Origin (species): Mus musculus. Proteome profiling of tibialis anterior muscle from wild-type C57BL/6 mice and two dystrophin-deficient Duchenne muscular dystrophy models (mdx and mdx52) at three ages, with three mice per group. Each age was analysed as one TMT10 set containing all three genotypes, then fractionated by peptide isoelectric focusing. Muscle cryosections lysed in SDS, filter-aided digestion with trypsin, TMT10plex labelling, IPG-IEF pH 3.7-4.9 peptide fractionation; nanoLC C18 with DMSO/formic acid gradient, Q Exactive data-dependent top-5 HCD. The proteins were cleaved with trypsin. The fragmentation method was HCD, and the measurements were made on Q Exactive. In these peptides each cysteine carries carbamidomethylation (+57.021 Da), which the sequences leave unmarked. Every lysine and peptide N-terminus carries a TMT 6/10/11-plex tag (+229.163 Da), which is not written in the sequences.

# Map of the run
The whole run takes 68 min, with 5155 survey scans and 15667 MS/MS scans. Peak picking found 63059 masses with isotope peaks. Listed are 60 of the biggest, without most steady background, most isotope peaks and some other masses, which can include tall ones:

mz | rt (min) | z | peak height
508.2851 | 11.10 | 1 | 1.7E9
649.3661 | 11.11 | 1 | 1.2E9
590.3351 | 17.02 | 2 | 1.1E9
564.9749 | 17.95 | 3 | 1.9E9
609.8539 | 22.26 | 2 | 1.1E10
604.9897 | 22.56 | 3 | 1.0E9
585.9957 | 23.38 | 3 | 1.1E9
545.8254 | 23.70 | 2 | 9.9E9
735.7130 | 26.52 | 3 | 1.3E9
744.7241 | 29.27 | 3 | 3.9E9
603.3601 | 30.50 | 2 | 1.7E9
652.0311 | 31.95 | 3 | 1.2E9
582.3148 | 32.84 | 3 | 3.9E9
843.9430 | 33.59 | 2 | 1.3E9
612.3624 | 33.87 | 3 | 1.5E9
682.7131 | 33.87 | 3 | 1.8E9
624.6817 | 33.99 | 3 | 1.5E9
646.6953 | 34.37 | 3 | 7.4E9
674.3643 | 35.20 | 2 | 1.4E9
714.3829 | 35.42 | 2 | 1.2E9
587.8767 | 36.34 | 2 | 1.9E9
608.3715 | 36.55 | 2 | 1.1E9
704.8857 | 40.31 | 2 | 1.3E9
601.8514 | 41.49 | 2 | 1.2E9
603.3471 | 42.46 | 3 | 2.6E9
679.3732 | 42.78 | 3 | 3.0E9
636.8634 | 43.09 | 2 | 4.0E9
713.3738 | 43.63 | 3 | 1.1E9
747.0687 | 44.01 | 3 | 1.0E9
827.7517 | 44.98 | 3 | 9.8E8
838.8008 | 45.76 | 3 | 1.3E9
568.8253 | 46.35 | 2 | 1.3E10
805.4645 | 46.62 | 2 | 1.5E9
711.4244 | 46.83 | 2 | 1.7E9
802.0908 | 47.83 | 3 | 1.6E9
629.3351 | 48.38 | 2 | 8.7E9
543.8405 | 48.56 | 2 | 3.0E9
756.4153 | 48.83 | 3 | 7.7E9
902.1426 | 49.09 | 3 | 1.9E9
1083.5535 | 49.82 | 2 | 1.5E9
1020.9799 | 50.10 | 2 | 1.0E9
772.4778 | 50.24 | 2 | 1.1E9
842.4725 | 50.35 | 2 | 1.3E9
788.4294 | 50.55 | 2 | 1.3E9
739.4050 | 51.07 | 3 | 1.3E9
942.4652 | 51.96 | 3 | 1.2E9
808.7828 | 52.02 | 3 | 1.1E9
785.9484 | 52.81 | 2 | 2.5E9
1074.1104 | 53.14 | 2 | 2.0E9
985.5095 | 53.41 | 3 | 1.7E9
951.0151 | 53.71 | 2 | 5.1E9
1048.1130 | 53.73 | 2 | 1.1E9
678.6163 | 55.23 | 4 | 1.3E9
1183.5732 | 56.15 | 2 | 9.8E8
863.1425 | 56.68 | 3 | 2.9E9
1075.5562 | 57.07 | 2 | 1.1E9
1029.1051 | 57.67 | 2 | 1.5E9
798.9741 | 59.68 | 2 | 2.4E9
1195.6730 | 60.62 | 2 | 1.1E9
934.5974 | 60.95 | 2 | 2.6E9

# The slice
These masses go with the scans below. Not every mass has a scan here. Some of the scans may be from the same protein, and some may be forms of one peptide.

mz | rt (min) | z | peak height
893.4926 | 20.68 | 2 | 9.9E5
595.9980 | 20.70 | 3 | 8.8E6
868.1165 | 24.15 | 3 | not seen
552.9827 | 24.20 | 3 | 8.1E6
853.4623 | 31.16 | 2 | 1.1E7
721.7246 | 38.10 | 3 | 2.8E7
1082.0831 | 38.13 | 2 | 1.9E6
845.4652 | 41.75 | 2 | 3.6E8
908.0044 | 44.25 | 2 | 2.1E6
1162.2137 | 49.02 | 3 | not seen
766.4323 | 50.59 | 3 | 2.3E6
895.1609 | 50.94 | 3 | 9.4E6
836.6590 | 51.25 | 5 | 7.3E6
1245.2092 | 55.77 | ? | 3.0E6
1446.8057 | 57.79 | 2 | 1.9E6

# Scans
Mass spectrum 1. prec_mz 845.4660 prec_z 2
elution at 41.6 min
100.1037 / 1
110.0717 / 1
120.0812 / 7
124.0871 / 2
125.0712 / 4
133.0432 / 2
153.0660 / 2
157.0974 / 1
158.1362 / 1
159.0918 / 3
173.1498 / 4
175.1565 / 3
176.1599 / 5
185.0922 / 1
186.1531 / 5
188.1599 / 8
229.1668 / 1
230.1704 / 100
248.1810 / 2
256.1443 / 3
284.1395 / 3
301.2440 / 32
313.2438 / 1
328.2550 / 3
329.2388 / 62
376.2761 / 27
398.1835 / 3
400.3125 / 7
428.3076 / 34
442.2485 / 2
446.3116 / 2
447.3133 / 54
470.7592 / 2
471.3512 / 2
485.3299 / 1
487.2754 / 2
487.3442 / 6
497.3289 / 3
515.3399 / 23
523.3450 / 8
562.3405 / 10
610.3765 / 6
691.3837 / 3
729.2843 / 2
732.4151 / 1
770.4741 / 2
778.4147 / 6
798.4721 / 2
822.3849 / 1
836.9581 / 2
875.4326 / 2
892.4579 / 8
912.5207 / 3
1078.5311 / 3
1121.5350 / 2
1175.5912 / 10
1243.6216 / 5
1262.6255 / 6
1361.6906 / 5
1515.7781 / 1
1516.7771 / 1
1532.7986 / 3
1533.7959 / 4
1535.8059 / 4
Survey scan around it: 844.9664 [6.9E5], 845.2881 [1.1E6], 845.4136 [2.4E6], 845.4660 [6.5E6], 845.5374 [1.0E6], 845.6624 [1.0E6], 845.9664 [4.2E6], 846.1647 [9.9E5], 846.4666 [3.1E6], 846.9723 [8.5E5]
Explained peaks: 376.2761 (y1 +K) | 447.3133 (y2 +A) | 562.3405 (y3 +D) | 691.3837 (y4 +E) | 778.4147 (y5 +S) | 892.4579 (y6 +N) | 1078.5311 (y7 +W) | 1175.5912 (y8 +P) | 1262.6255 (y9 +S) | 1361.6906 (y10 +V) | 329.2388 (b1 +V) | 428.3076 (b2 +V) | 515.3399 (b3 +S) | 798.4721 (b5 +PW) | 912.5207 (b6 +N) | 1243.6216 (b9 +SED) | 875.4326 (y6-NH3) | 497.3289 (b3-H2O) | 301.2440 (a1) | 400.3125 (a2) | 487.3442 (a3) | 770.4741 (a5) | 836.9581 (precursor-NH3^2) | 157.0974 (internal SP-CO) | 185.0922 (internal SP) | 256.1443 (internal PW-CO) | 284.1395 (internal PW) | 398.1835 (internal PWN) | 729.2843 (internal PWNSED) | 159.0918 (Imm-W) | 230.1704 (cleaved tag)
Proposed peptides:
1. VVSPWNSEDAK, probability 99%
Protein: Pyruvate dehydrogenase E1 component subunit beta, mitochondrial (Pdhb, Q9D051)

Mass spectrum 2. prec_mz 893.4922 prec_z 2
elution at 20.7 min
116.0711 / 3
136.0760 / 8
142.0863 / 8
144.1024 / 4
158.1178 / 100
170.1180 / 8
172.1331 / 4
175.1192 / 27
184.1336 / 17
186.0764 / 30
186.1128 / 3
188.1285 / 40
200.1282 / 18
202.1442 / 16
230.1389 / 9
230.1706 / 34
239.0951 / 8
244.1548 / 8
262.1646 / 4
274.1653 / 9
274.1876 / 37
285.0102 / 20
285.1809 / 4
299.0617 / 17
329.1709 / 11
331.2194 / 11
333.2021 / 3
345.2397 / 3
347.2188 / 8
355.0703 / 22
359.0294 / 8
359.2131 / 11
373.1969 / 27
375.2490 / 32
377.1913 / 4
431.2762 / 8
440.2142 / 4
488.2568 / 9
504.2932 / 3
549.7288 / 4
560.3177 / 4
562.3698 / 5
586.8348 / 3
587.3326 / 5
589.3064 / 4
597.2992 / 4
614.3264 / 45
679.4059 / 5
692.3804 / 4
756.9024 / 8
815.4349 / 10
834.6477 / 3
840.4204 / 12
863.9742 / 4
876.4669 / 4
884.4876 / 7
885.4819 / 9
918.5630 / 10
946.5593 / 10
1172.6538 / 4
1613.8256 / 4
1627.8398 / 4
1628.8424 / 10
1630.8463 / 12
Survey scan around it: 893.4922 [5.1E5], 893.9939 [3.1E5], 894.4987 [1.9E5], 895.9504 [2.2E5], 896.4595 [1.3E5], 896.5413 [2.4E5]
Explained peaks: 175.1192 (y1 +R) | 274.1876 (y2 +V) | 614.3264 (y5 +PNE) | 840.4204 (y7 +PE) | 359.2131 (b1 +E) | 488.2568 (b2 +E) | 589.3064 (b3 +T) | 946.5593 (b4 +K) | 1172.6538 (b6 +PE) | 586.8348 (b6^2) | 692.3804 (b8^2 +PN) | 756.9024 (b9^2 +E) | 597.2992 (y5-NH3) | 331.2194 (a1) | 918.5630 (a4) | 884.4876 (precursor-H2O^2) | 440.2142 (internal PNEV) | 230.1706 (cleaved tag)
Proposed peptides:
1. EETKPEPNEVR, probability 99%
Protein: Smoothelin-like protein 1 (Smtnl1, Q99LM3)

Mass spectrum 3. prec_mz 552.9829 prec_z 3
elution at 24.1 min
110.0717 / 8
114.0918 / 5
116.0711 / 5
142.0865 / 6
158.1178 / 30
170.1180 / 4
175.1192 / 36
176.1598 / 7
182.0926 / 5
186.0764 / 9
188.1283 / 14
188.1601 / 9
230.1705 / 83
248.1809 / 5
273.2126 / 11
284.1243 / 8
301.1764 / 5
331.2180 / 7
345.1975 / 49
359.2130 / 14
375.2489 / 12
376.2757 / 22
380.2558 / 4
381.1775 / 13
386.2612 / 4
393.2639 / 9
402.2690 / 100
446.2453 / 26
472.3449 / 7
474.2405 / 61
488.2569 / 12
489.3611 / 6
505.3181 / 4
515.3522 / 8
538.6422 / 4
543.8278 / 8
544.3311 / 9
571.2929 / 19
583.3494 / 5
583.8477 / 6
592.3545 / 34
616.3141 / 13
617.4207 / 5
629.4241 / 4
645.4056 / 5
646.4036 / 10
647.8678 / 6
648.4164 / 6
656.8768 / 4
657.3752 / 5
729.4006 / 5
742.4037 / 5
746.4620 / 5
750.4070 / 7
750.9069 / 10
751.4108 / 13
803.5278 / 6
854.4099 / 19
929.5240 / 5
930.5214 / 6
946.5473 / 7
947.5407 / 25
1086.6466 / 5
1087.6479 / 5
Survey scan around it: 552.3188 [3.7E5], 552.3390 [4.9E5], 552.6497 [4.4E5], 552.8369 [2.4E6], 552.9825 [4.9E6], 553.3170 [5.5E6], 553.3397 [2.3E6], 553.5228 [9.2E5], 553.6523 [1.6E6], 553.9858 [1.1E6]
Explained peaks: 175.1192 (y1 +R) | 803.5278 (y5) | 402.2690 (y5^2) | 1086.6466 (y8 +PAD) | 543.8278 (y8^2) | 592.3545 (y9^2 +P) | 656.8768 (y10^2 +E) | 345.1975 (b1 +D) | 474.2405 (b2 +E) | 571.2929 (b3 +P) | 854.4099 (b6 +PAD) | 515.3522 (y2-NH3) | 393.2639 (y5-H2O^2) | 583.3494 (y9-H2O^2) | 647.8678 (y10-H2O^2) | 446.2453 (a2) | 284.1243 (internal PAD) | 381.1775 (internal PPAD) | 230.1705 (cleaved tag) | 544.3311 (y8^2 isotope) | 583.8477 (y9-H2O^2 isotope) | 657.3752 (y10^2 isotope) | 1087.6479 (y8 isotope)
Proposed peptides:
1. DEPPADGTLKR, probability 99%
Protein: Serine/threonine-protein phosphatase 5 (Ppp5c, Q60676)

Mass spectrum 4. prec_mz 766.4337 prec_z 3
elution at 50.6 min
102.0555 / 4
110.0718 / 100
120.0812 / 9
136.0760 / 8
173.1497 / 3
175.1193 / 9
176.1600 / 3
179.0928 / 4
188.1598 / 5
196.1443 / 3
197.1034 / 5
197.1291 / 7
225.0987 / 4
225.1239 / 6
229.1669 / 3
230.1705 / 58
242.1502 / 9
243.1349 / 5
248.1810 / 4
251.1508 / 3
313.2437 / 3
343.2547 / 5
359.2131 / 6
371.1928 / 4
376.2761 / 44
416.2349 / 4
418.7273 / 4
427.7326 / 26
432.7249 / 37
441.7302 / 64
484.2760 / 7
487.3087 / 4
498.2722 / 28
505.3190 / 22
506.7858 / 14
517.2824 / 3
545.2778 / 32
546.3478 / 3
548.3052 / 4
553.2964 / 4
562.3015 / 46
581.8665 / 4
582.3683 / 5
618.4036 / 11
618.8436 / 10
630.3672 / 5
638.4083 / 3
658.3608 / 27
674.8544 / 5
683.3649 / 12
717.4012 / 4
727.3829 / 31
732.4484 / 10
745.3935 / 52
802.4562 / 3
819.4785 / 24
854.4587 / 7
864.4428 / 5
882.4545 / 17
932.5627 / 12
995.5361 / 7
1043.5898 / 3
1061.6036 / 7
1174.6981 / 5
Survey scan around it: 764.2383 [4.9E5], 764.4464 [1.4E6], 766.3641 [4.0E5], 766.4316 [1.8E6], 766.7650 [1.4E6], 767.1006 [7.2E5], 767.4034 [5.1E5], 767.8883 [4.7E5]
Explained peaks: 376.2761 (y1 +K) | 505.3190 (y2 +E) | 618.4036 (y3 +L) | 732.4484 (y4 +N) | 819.4785 (y5 +S) | 932.5627 (y6 +I) | 1061.6036 (y7 +E) | 1174.6981 (y8 +L) | 359.2131 (b1 +E) | 416.2349 (b2 +G) | 545.2778 (b3 +E) | 658.3608 (b4 +I) | 745.3935 (b5 +S) | 882.4545 (b6 +H) | 441.7302 (b6^2) | 995.5361 (b7 +L) | 498.2722 (b7^2) | 562.3015 (b8^2 +Q) | 618.8436 (b9^2 +L) | 683.3649 (b10^2 +E) | 487.3087 (y2-H2O) | 802.4562 (y5-NH3) | 1043.5898 (y7-H2O) | 727.3829 (b5-H2O) | 864.4428 (b6-H2O) | 432.7249 (b6-H2O^2) | 553.2964 (b8-H2O^2) | 674.8544 (b10-NH3^2) | 517.2824 (a3) | 630.3672 (a4) | 717.4012 (a5) | 854.4587 (a6) | 197.1034 (internal SH-CO) | 225.0987 (internal SH) | 225.1239 (internal EI-H2O) | 242.1502 (internal LQ) | 243.1349 (internal EI) | 251.1508 (internal HL) | 371.1928 (internal QLE) | 484.2760 (internal LQLE) | 102.0555 (Imm-E) | 110.0718 (Imm-H) | 230.1705 (cleaved tag)
Proposed peptides:
1. EGEISHLQLEISNLEK, probability 99%
Protein: TATA element modulatory factor (Tmf1, B9EKI3)

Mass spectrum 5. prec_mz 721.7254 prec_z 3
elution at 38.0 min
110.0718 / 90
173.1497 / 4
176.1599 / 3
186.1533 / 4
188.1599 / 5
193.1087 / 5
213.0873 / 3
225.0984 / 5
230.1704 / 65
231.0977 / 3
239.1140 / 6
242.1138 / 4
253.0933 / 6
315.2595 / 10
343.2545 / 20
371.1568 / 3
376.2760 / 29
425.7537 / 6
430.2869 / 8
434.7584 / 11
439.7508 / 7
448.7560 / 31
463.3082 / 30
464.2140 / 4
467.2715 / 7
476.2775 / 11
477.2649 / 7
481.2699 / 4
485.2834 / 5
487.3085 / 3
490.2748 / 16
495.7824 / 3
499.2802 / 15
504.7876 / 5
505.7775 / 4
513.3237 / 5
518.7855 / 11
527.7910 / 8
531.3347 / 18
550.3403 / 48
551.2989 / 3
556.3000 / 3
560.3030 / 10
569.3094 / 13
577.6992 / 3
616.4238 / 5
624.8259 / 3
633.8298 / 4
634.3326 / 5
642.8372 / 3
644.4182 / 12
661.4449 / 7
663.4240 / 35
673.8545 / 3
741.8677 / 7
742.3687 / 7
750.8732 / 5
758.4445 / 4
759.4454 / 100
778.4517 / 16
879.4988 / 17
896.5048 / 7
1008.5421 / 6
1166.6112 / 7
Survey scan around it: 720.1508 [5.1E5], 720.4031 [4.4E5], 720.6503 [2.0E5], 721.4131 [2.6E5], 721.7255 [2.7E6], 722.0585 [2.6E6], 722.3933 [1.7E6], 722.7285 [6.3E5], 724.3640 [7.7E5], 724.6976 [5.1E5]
Explained peaks: 376.2760 (y1 +K) | 463.3082 (y2 +S) | 550.3403 (y3 +S) | 663.4240 (y4 +L) | 778.4517 (y5 +D) | 879.4988 (y6 +T) | 1008.5421 (y7 +E) | 1166.6112 (y9 +GT) | 634.3326 (y10^2 +T) | 343.2545 (b1 +L) | 430.2869 (b2 +S) | 531.3347 (b3 +T) | 644.4182 (b4 +L) | 759.4454 (b5 +D) | 896.5048 (b6 +H) | 448.7560 (b6^2) | 499.2802 (b7^2 +T) | 527.7910 (b8^2 +G) | 642.8372 (b10^2 +TE) | 750.8732 (b12^2 +TD) | 513.3237 (b3-H2O) | 439.7508 (b6-H2O^2) | 490.2748 (b7-H2O^2) | 518.7855 (b8-H2O^2) | 569.3094 (b9-H2O^2) | 633.8298 (b10-H2O^2) | 741.8677 (b12-H2O^2) | 315.2595 (a1) | 616.4238 (a4) | 213.0873 (internal TE-H2O) | 225.0984 (internal DH-CO) | 231.0977 (internal TE) | 239.1140 (internal HT) | 253.0933 (internal DH) | 110.0718 (Imm-H) | 230.1704 (cleaved tag) | 742.3687 (b12-H2O^2 isotope)
Proposed peptides:
1. LSTLDHTGTETDLSSK, probability 99%
Protein: Xin actin-binding repeat-containing protein 2 (Xirp2, Q4U4S6)

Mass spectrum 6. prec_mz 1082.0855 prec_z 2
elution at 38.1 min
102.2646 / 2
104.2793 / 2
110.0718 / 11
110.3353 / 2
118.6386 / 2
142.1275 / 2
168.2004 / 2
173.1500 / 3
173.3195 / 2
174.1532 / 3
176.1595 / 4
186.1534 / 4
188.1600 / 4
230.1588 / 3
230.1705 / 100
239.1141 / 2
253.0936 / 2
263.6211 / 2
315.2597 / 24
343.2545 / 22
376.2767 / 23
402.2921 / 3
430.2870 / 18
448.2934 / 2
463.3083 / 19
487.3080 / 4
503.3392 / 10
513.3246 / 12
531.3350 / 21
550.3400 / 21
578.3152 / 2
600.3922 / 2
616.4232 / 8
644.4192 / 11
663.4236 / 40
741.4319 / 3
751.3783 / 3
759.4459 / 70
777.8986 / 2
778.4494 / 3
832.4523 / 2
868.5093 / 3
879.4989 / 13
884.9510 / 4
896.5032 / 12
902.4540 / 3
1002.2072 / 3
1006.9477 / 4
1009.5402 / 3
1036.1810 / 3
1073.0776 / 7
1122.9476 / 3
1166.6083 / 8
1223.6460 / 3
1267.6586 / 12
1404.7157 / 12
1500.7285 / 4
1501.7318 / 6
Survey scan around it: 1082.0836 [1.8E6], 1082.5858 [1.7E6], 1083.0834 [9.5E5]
Same neutral mass as scan 5, in a different charge state and at about the same time. The peaks in common include that scan's b6, y1, y2, y3, y4, y5, y6 and y9.
Explained peaks: 376.2767 (y1 +K) | 463.3083 (y2 +S) | 550.3400 (y3 +S) | 663.4236 (y4 +L) | 778.4494 (y5 +D) | 879.4989 (y6 +T) | 1166.6083 (y9 +GTE) | 1267.6586 (y10 +T) | 1404.7157 (y11 +H) | 343.2545 (b1 +L) | 430.2870 (b2 +S) | 531.3350 (b3 +T) | 644.4192 (b4 +L) | 759.4459 (b5 +D) | 896.5032 (b6 +H) | 578.3152 (b9^2 +TGT) | 1500.7285 (b12 +ETD) | 1501.7318 (y12-H2O) | 513.3246 (b3-H2O) | 741.4319 (b5-H2O) | 315.2597 (a1) | 402.2921 (a2) | 503.3392 (a3) | 616.4232 (a4) | 868.5093 (a6) | 1073.0776 (precursor-H2O^2) | 239.1141 (internal HT) | 253.0936 (internal DH) | 110.0718 (Imm-H) | 230.1705 (cleaved tag)
Proposed peptides:
1. LSTLDHTGTETDLSSK, probability 99%
Protein: Xin actin-binding repeat-containing protein 2 (Xirp2, Q4U4S6)

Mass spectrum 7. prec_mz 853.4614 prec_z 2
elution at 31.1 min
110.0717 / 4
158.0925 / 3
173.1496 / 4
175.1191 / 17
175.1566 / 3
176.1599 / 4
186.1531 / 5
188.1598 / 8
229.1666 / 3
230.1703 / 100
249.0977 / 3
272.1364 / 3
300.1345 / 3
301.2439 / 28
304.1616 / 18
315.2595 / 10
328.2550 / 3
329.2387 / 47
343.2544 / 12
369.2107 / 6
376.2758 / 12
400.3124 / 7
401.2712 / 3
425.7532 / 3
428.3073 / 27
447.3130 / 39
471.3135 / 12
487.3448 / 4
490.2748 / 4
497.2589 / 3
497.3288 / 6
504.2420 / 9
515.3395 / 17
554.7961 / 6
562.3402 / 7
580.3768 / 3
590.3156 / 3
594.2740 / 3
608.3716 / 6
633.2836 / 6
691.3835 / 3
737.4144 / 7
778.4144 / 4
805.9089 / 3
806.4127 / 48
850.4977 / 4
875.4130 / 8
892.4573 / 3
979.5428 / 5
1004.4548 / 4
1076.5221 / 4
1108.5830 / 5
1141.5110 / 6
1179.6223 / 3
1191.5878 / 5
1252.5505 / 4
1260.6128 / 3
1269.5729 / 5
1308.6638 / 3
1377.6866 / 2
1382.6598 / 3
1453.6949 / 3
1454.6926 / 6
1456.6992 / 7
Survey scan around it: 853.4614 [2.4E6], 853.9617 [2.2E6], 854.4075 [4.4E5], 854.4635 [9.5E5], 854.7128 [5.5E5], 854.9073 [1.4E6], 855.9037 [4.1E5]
Against scan 1, this peptide measures about 15.99 Da heavier. Recurring here: that scan's b2, b3, y1, y2, y3, y4, y5 and y6. Shifted by that mass: scan 1's y8 to 1191.5878, y10 to 1377.6866.
Explained peaks: 376.2758 (y1 +K) | 447.3130 (y2 +A) | 562.3402 (y3 +D) | 691.3835 (y4 +E) | 778.4144 (y5 +S) | 892.4573 (y6 +N) | 1191.5878 (y8 +PW[Oxidation]) | 1377.6866 (y10 +VS) | 329.2387 (b1 +V) | 428.3073 (b2 +V) | 515.3395 (b3 +S) | 1076.5221 (y7-H2O) | 1260.6128 (y9-H2O) | 497.3288 (b3-H2O) | 301.2439 (a1) | 400.3124 (a2) | 487.3448 (a3) | 230.1703 (cleaved tag)
Proposed peptides:
1. VVSPW[Oxidation]NSEDAK, probability 60%
2. VVSP[Oxidation]WNSEDAK, probability 15%
The site of the modification is ambiguous.
Protein: Pyruvate dehydrogenase E1 component subunit beta, mitochondrial (Pdhb, Q9D051), if the peptide is right

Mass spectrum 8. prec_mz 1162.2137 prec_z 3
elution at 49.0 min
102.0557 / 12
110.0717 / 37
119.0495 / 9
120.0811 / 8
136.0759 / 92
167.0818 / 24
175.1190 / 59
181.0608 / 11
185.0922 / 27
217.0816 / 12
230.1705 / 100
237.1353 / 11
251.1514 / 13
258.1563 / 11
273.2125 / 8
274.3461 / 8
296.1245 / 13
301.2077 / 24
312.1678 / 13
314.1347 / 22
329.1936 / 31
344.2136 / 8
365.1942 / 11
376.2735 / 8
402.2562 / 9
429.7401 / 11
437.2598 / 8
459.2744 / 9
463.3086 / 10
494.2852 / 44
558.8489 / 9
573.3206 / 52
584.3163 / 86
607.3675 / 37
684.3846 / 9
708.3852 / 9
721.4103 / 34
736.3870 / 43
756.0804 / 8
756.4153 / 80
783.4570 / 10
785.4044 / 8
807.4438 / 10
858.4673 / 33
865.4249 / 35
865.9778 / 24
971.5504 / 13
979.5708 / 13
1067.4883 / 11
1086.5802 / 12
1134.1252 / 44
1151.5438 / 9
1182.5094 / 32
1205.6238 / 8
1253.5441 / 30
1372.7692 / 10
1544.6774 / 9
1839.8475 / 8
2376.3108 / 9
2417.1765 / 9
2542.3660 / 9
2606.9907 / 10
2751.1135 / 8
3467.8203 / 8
Explained peaks: 175.1190 (y1 +R) | 785.4044 (y6) | 301.2077 (b1 +A) | 402.2562 (b2 +T) | 459.2744 (b3 +G) | 573.3206 (b5 +GG) | 736.3870 (b6 +Y) | 865.4249 (b7 +E) | 1067.4883 (b9 +SD) | 1182.5094 (b10 +D) | 1253.5441 (b11 +A) | 1544.6774 (b13 +YQ) | 258.1563 (y2-CH4SO) | 494.2852 (y4-CH4SO) | 607.3675 (y5-CH4SO) | 721.4103 (y6-CH4SO) | 858.4673 (y7-CH4SO) | 971.5504 (y8-CH4SO) | 1086.5802 (y9-CH4SO) | 273.2125 (a1) | 708.3852 (a6) | 365.1942 (internal IHN) | 102.0557 (Imm-E) | 110.0717 (Imm-H) | 120.0811 (Imm-F) | 136.0759 (Imm-Y) | 230.1705 (cleaved tag)
Proposed peptides:
1. ATGGGYESDDAYQNSELSFLDIHNIHVM[Oxidation]R, probability 90%
Protein: Myotubularin (Mtm1, Q9Z2C5)

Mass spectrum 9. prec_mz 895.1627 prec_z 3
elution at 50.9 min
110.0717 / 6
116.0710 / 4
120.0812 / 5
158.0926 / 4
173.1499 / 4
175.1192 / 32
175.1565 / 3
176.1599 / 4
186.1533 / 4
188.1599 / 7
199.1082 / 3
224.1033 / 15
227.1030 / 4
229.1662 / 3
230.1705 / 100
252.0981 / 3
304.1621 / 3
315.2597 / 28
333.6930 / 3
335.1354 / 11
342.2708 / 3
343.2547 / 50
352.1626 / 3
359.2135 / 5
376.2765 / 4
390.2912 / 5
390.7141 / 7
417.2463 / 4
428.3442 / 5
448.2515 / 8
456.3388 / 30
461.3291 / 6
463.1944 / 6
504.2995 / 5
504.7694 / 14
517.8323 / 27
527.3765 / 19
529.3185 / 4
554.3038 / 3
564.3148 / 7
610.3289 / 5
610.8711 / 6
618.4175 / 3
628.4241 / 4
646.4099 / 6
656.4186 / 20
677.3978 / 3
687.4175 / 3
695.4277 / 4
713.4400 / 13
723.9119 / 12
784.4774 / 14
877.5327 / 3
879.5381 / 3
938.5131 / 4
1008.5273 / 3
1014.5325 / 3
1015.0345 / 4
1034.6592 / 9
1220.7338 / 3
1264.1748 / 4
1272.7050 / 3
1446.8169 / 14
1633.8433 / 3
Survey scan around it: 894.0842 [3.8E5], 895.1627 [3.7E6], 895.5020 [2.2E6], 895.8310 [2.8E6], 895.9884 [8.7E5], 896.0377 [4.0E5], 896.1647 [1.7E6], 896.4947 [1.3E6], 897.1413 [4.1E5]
Explained peaks: 175.1192 (y1 +R) | 304.1621 (y2 +E) | 417.2463 (y3 +L) | 564.3148 (y4 +F) | 677.3978 (y5 +I) | 1034.6592 (y6 +K) | 517.8323 (y6^2) | 1446.8169 (y10) | 723.9119 (y10^2) | 1014.5325 (y17^2) | 343.2547 (b1 +I) | 456.3388 (b2 +I) | 527.3765 (b3 +A) | 656.4186 (b4 +E) | 713.4400 (b5 +G) | 784.4774 (b6 +A) | 938.5131 (b8 +N[Ammonia-loss]G) | 158.0926 (y1-NH3) | 695.4277 (b5-H2O) | 315.2597 (a1) | 428.3442 (a2) | 628.4241 (a4) | 199.1082 (internal PT) | 227.1030 (internal PE) | 252.0981 (internal N[Ammonia-loss]GP) | 618.4175 (internal KIF) | 120.0812 (Imm-F) | 230.1705 (cleaved tag) | 1015.0345 (y17^2 isotope)
Proposed peptides:
1. IIAEGAN[Ammonia-loss]GPTTPEADKIFLER, probability 70%
Protein: Glutamate dehydrogenase 1, mitochondrial (Glud1, P26443), if the peptide is right

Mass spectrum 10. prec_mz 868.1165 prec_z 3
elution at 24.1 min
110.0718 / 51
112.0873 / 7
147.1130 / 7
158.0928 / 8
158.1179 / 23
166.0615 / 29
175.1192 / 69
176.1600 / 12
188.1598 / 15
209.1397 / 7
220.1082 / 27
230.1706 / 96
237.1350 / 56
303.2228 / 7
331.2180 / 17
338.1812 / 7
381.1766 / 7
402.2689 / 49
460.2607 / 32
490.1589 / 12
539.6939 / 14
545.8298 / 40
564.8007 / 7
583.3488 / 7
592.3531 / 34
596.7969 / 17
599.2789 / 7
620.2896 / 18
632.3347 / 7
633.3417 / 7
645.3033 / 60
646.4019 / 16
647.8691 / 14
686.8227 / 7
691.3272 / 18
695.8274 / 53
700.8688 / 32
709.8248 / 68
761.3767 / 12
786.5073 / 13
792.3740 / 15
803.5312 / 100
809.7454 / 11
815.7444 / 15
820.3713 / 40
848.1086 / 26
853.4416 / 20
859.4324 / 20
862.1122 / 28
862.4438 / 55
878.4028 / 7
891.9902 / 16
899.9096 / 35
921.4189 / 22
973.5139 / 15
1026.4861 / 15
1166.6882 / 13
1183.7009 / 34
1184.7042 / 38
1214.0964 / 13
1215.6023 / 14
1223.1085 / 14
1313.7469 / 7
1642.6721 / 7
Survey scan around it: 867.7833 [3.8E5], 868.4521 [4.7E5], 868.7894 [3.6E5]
Explained peaks: 175.1192 (y1 +R) | 803.5312 (y5) | 402.2689 (y5^2) | 1183.7009 (y9) | 592.3531 (y9^2) | 331.2180 (b1 +T) | 460.2607 (b2 +E) | 620.2896 (b3 +C) | 691.3272 (b4 +A) | 820.3713 (b5 +E) | 921.4189 (b6 +T) | 645.3033 (b9^2 +PRD) | 709.8248 (b10^2 +E) | 899.9096 (b14^2) | 158.0928 (y1-NH3) | 786.5073 (y5-NH3) | 583.3488 (y9-H2O^2) | 647.8691 (y10-H2O^2) | 1026.4861 (b17-H2O^2) | 303.2228 (a1) | 792.3740 (a5) | 862.1122 (precursor-NH3^3) | 381.1766 (internal PPAD) | 490.1589 (internal ECAE) | 112.0873 (Imm-R-NH3) | 230.1706 (cleaved tag) | 862.4438 (precursor-NH3^3 isotope) | 1184.7042 (y9 isotope)
Proposed peptides:
1. TECAETPRDEPPADGTLKR with an M+1 precursor, probability 99%
Protein: Serine/threonine-protein phosphatase 5 (Ppp5c, Q60676)

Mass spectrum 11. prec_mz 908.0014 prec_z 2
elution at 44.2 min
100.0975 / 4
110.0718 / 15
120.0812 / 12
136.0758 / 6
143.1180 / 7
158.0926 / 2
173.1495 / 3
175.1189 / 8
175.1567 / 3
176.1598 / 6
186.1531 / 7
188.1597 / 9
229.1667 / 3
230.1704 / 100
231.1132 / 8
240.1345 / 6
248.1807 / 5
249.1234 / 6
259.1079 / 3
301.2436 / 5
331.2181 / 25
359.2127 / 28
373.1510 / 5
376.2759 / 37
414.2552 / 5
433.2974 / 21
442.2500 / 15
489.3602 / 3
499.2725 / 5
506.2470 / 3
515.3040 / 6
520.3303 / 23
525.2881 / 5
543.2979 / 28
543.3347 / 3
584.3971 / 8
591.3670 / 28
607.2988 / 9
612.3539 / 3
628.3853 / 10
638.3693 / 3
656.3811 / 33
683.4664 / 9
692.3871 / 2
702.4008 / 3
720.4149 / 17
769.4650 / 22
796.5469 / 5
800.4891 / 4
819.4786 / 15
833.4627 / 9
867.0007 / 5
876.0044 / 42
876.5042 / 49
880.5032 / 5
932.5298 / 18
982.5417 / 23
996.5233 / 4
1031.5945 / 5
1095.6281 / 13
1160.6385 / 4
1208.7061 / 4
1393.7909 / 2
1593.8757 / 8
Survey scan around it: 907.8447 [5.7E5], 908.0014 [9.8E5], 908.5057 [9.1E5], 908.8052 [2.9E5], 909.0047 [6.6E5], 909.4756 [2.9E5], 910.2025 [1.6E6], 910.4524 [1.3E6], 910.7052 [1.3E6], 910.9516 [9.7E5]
Explained peaks: 376.2759 (y1 +K) | 433.2974 (y2 +G) | 520.3303 (y3 +S) | 591.3670 (y4 +A) | 720.4149 (y5 +E) | 819.4786 (y6 +V) | 982.5417 (y7 +Y) | 1095.6281 (y8 +I) | 1208.7061 (y9 +I) | 359.2127 (b1 +E) | 506.2470 (b2 +M[Oxidation]) | 607.2988 (b3 +T) | 833.4627 (b5 +II) | 996.5233 (b6 +Y) | 702.4008 (y5-H2O) | 442.2500 (b2-CH4SO) | 543.2979 (b3-CH4SO) | 656.3811 (b4-CH4SO) | 769.4650 (b5-CH4SO) | 932.5298 (b6-CH4SO) | 1031.5945 (b7-CH4SO) | 1160.6385 (b8-CH4SO) | 331.2181 (a1) | 876.0044 (precursor-CH4SO^2) | 136.0758 (Imm-Y) | 230.1704 (cleaved tag) | 876.5042 (precursor-CH4SO^2 isotope)
Proposed peptides:
1. EM[Oxidation]TIIYVEASGK, probability 99%
Protein: Tartrate-resistant acid phosphatase type 5 (Acp5, Q05117)

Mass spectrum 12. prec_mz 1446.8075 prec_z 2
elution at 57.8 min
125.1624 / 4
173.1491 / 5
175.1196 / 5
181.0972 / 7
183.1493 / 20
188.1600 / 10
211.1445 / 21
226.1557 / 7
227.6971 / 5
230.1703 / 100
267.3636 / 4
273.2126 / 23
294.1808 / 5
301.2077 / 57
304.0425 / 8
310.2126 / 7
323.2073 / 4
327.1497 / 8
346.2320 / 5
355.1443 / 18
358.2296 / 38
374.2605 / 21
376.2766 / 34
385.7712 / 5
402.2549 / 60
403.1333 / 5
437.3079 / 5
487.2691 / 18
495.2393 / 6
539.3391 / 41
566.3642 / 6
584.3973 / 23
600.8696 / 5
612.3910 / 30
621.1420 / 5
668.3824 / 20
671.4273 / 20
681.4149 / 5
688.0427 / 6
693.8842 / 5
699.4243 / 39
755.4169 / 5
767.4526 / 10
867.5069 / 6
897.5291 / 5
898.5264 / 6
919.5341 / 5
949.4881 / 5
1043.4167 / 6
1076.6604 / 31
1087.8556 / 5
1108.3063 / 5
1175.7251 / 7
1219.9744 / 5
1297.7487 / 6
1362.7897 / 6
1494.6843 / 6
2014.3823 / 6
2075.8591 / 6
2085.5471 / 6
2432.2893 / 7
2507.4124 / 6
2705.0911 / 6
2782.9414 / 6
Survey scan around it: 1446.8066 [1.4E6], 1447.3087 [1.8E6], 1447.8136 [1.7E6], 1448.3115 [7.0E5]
Explained peaks: 376.2766 (y1 +K) | 539.3391 (y2 +Y) | 668.3824 (y3 +E) | 767.4526 (y4 +V) | 1076.6604 (y7 +PLV) | 1175.7251 (y8 +V) | 301.2077 (b1 +A) | 402.2549 (b2 +T) | 612.3910 (b4 +PL) | 699.4243 (b5 +S) | 897.5291 (b7 +PT) | 1297.7487 (b11) | 681.4149 (b5-H2O) | 273.2126 (a1) | 374.2605 (a2) | 584.3973 (a4) | 671.4273 (a5) | 183.1493 (internal PL-CO) | 211.1445 (internal PL) | 310.2126 (internal VPL) | 230.1703 (cleaved tag)
Proposed peptides:
1. ATPLSPTVTLSM[Oxidation]SADVPLVVEYK, probability 99%
Protein: Proliferating cell nuclear antigen (Pcna, P17918)

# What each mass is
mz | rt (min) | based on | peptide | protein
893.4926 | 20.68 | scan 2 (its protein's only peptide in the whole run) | EETKPEPNEVR | Smtnl1 (rests on one peptide)
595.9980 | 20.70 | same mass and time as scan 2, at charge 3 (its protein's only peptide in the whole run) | EETKPEPNEVR | Smtnl1 (rests on one peptide)
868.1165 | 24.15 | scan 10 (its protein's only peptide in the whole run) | TECAETPRDEPPADGTLKR with an M+1 precursor | Ppp5c (rests on one peptide)
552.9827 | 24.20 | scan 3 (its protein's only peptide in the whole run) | DEPPADGTLKR | Ppp5c (rests on one peptide)
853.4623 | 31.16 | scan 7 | VVSPW[Oxidation]NSEDAK (uncertain) | Pdhb, if the peptide is right
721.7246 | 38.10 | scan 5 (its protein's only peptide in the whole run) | LSTLDHTGTETDLSSK | Xirp2 (rests on one peptide)
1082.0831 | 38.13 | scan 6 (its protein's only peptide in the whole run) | LSTLDHTGTETDLSSK | Xirp2 (rests on one peptide)
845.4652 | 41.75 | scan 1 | VVSPWNSEDAK | Pdhb
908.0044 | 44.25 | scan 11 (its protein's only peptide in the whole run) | EM[Oxidation]TIIYVEASGK | Acp5 (rests on one peptide)
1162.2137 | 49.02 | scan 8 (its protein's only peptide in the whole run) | ATGGGYESDDAYQNSELSFLDIHNIHVM[Oxidation]R | Mtm1 (rests on one peptide)
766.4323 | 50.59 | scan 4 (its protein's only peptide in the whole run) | EGEISHLQLEISNLEK | Tmf1 (rests on one peptide)
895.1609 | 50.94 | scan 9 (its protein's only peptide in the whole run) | IIAEGAN[Ammonia-loss]GPTTPEADKIFLER (uncertain) | Glud1, if the peptide is right (rests on one peptide)
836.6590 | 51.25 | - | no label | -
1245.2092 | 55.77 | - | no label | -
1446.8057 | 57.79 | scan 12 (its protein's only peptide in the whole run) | ATPLSPTVTLSM[Oxidation]SADVPLVVEYK | Pcna (rests on one peptide)

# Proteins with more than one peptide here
- Scans 3 and 10: 2 peptides of Serine/threonine-protein phosphatase 5 (Ppp5c, Q60676). These scans cover residues 9-27 of its 499 residues.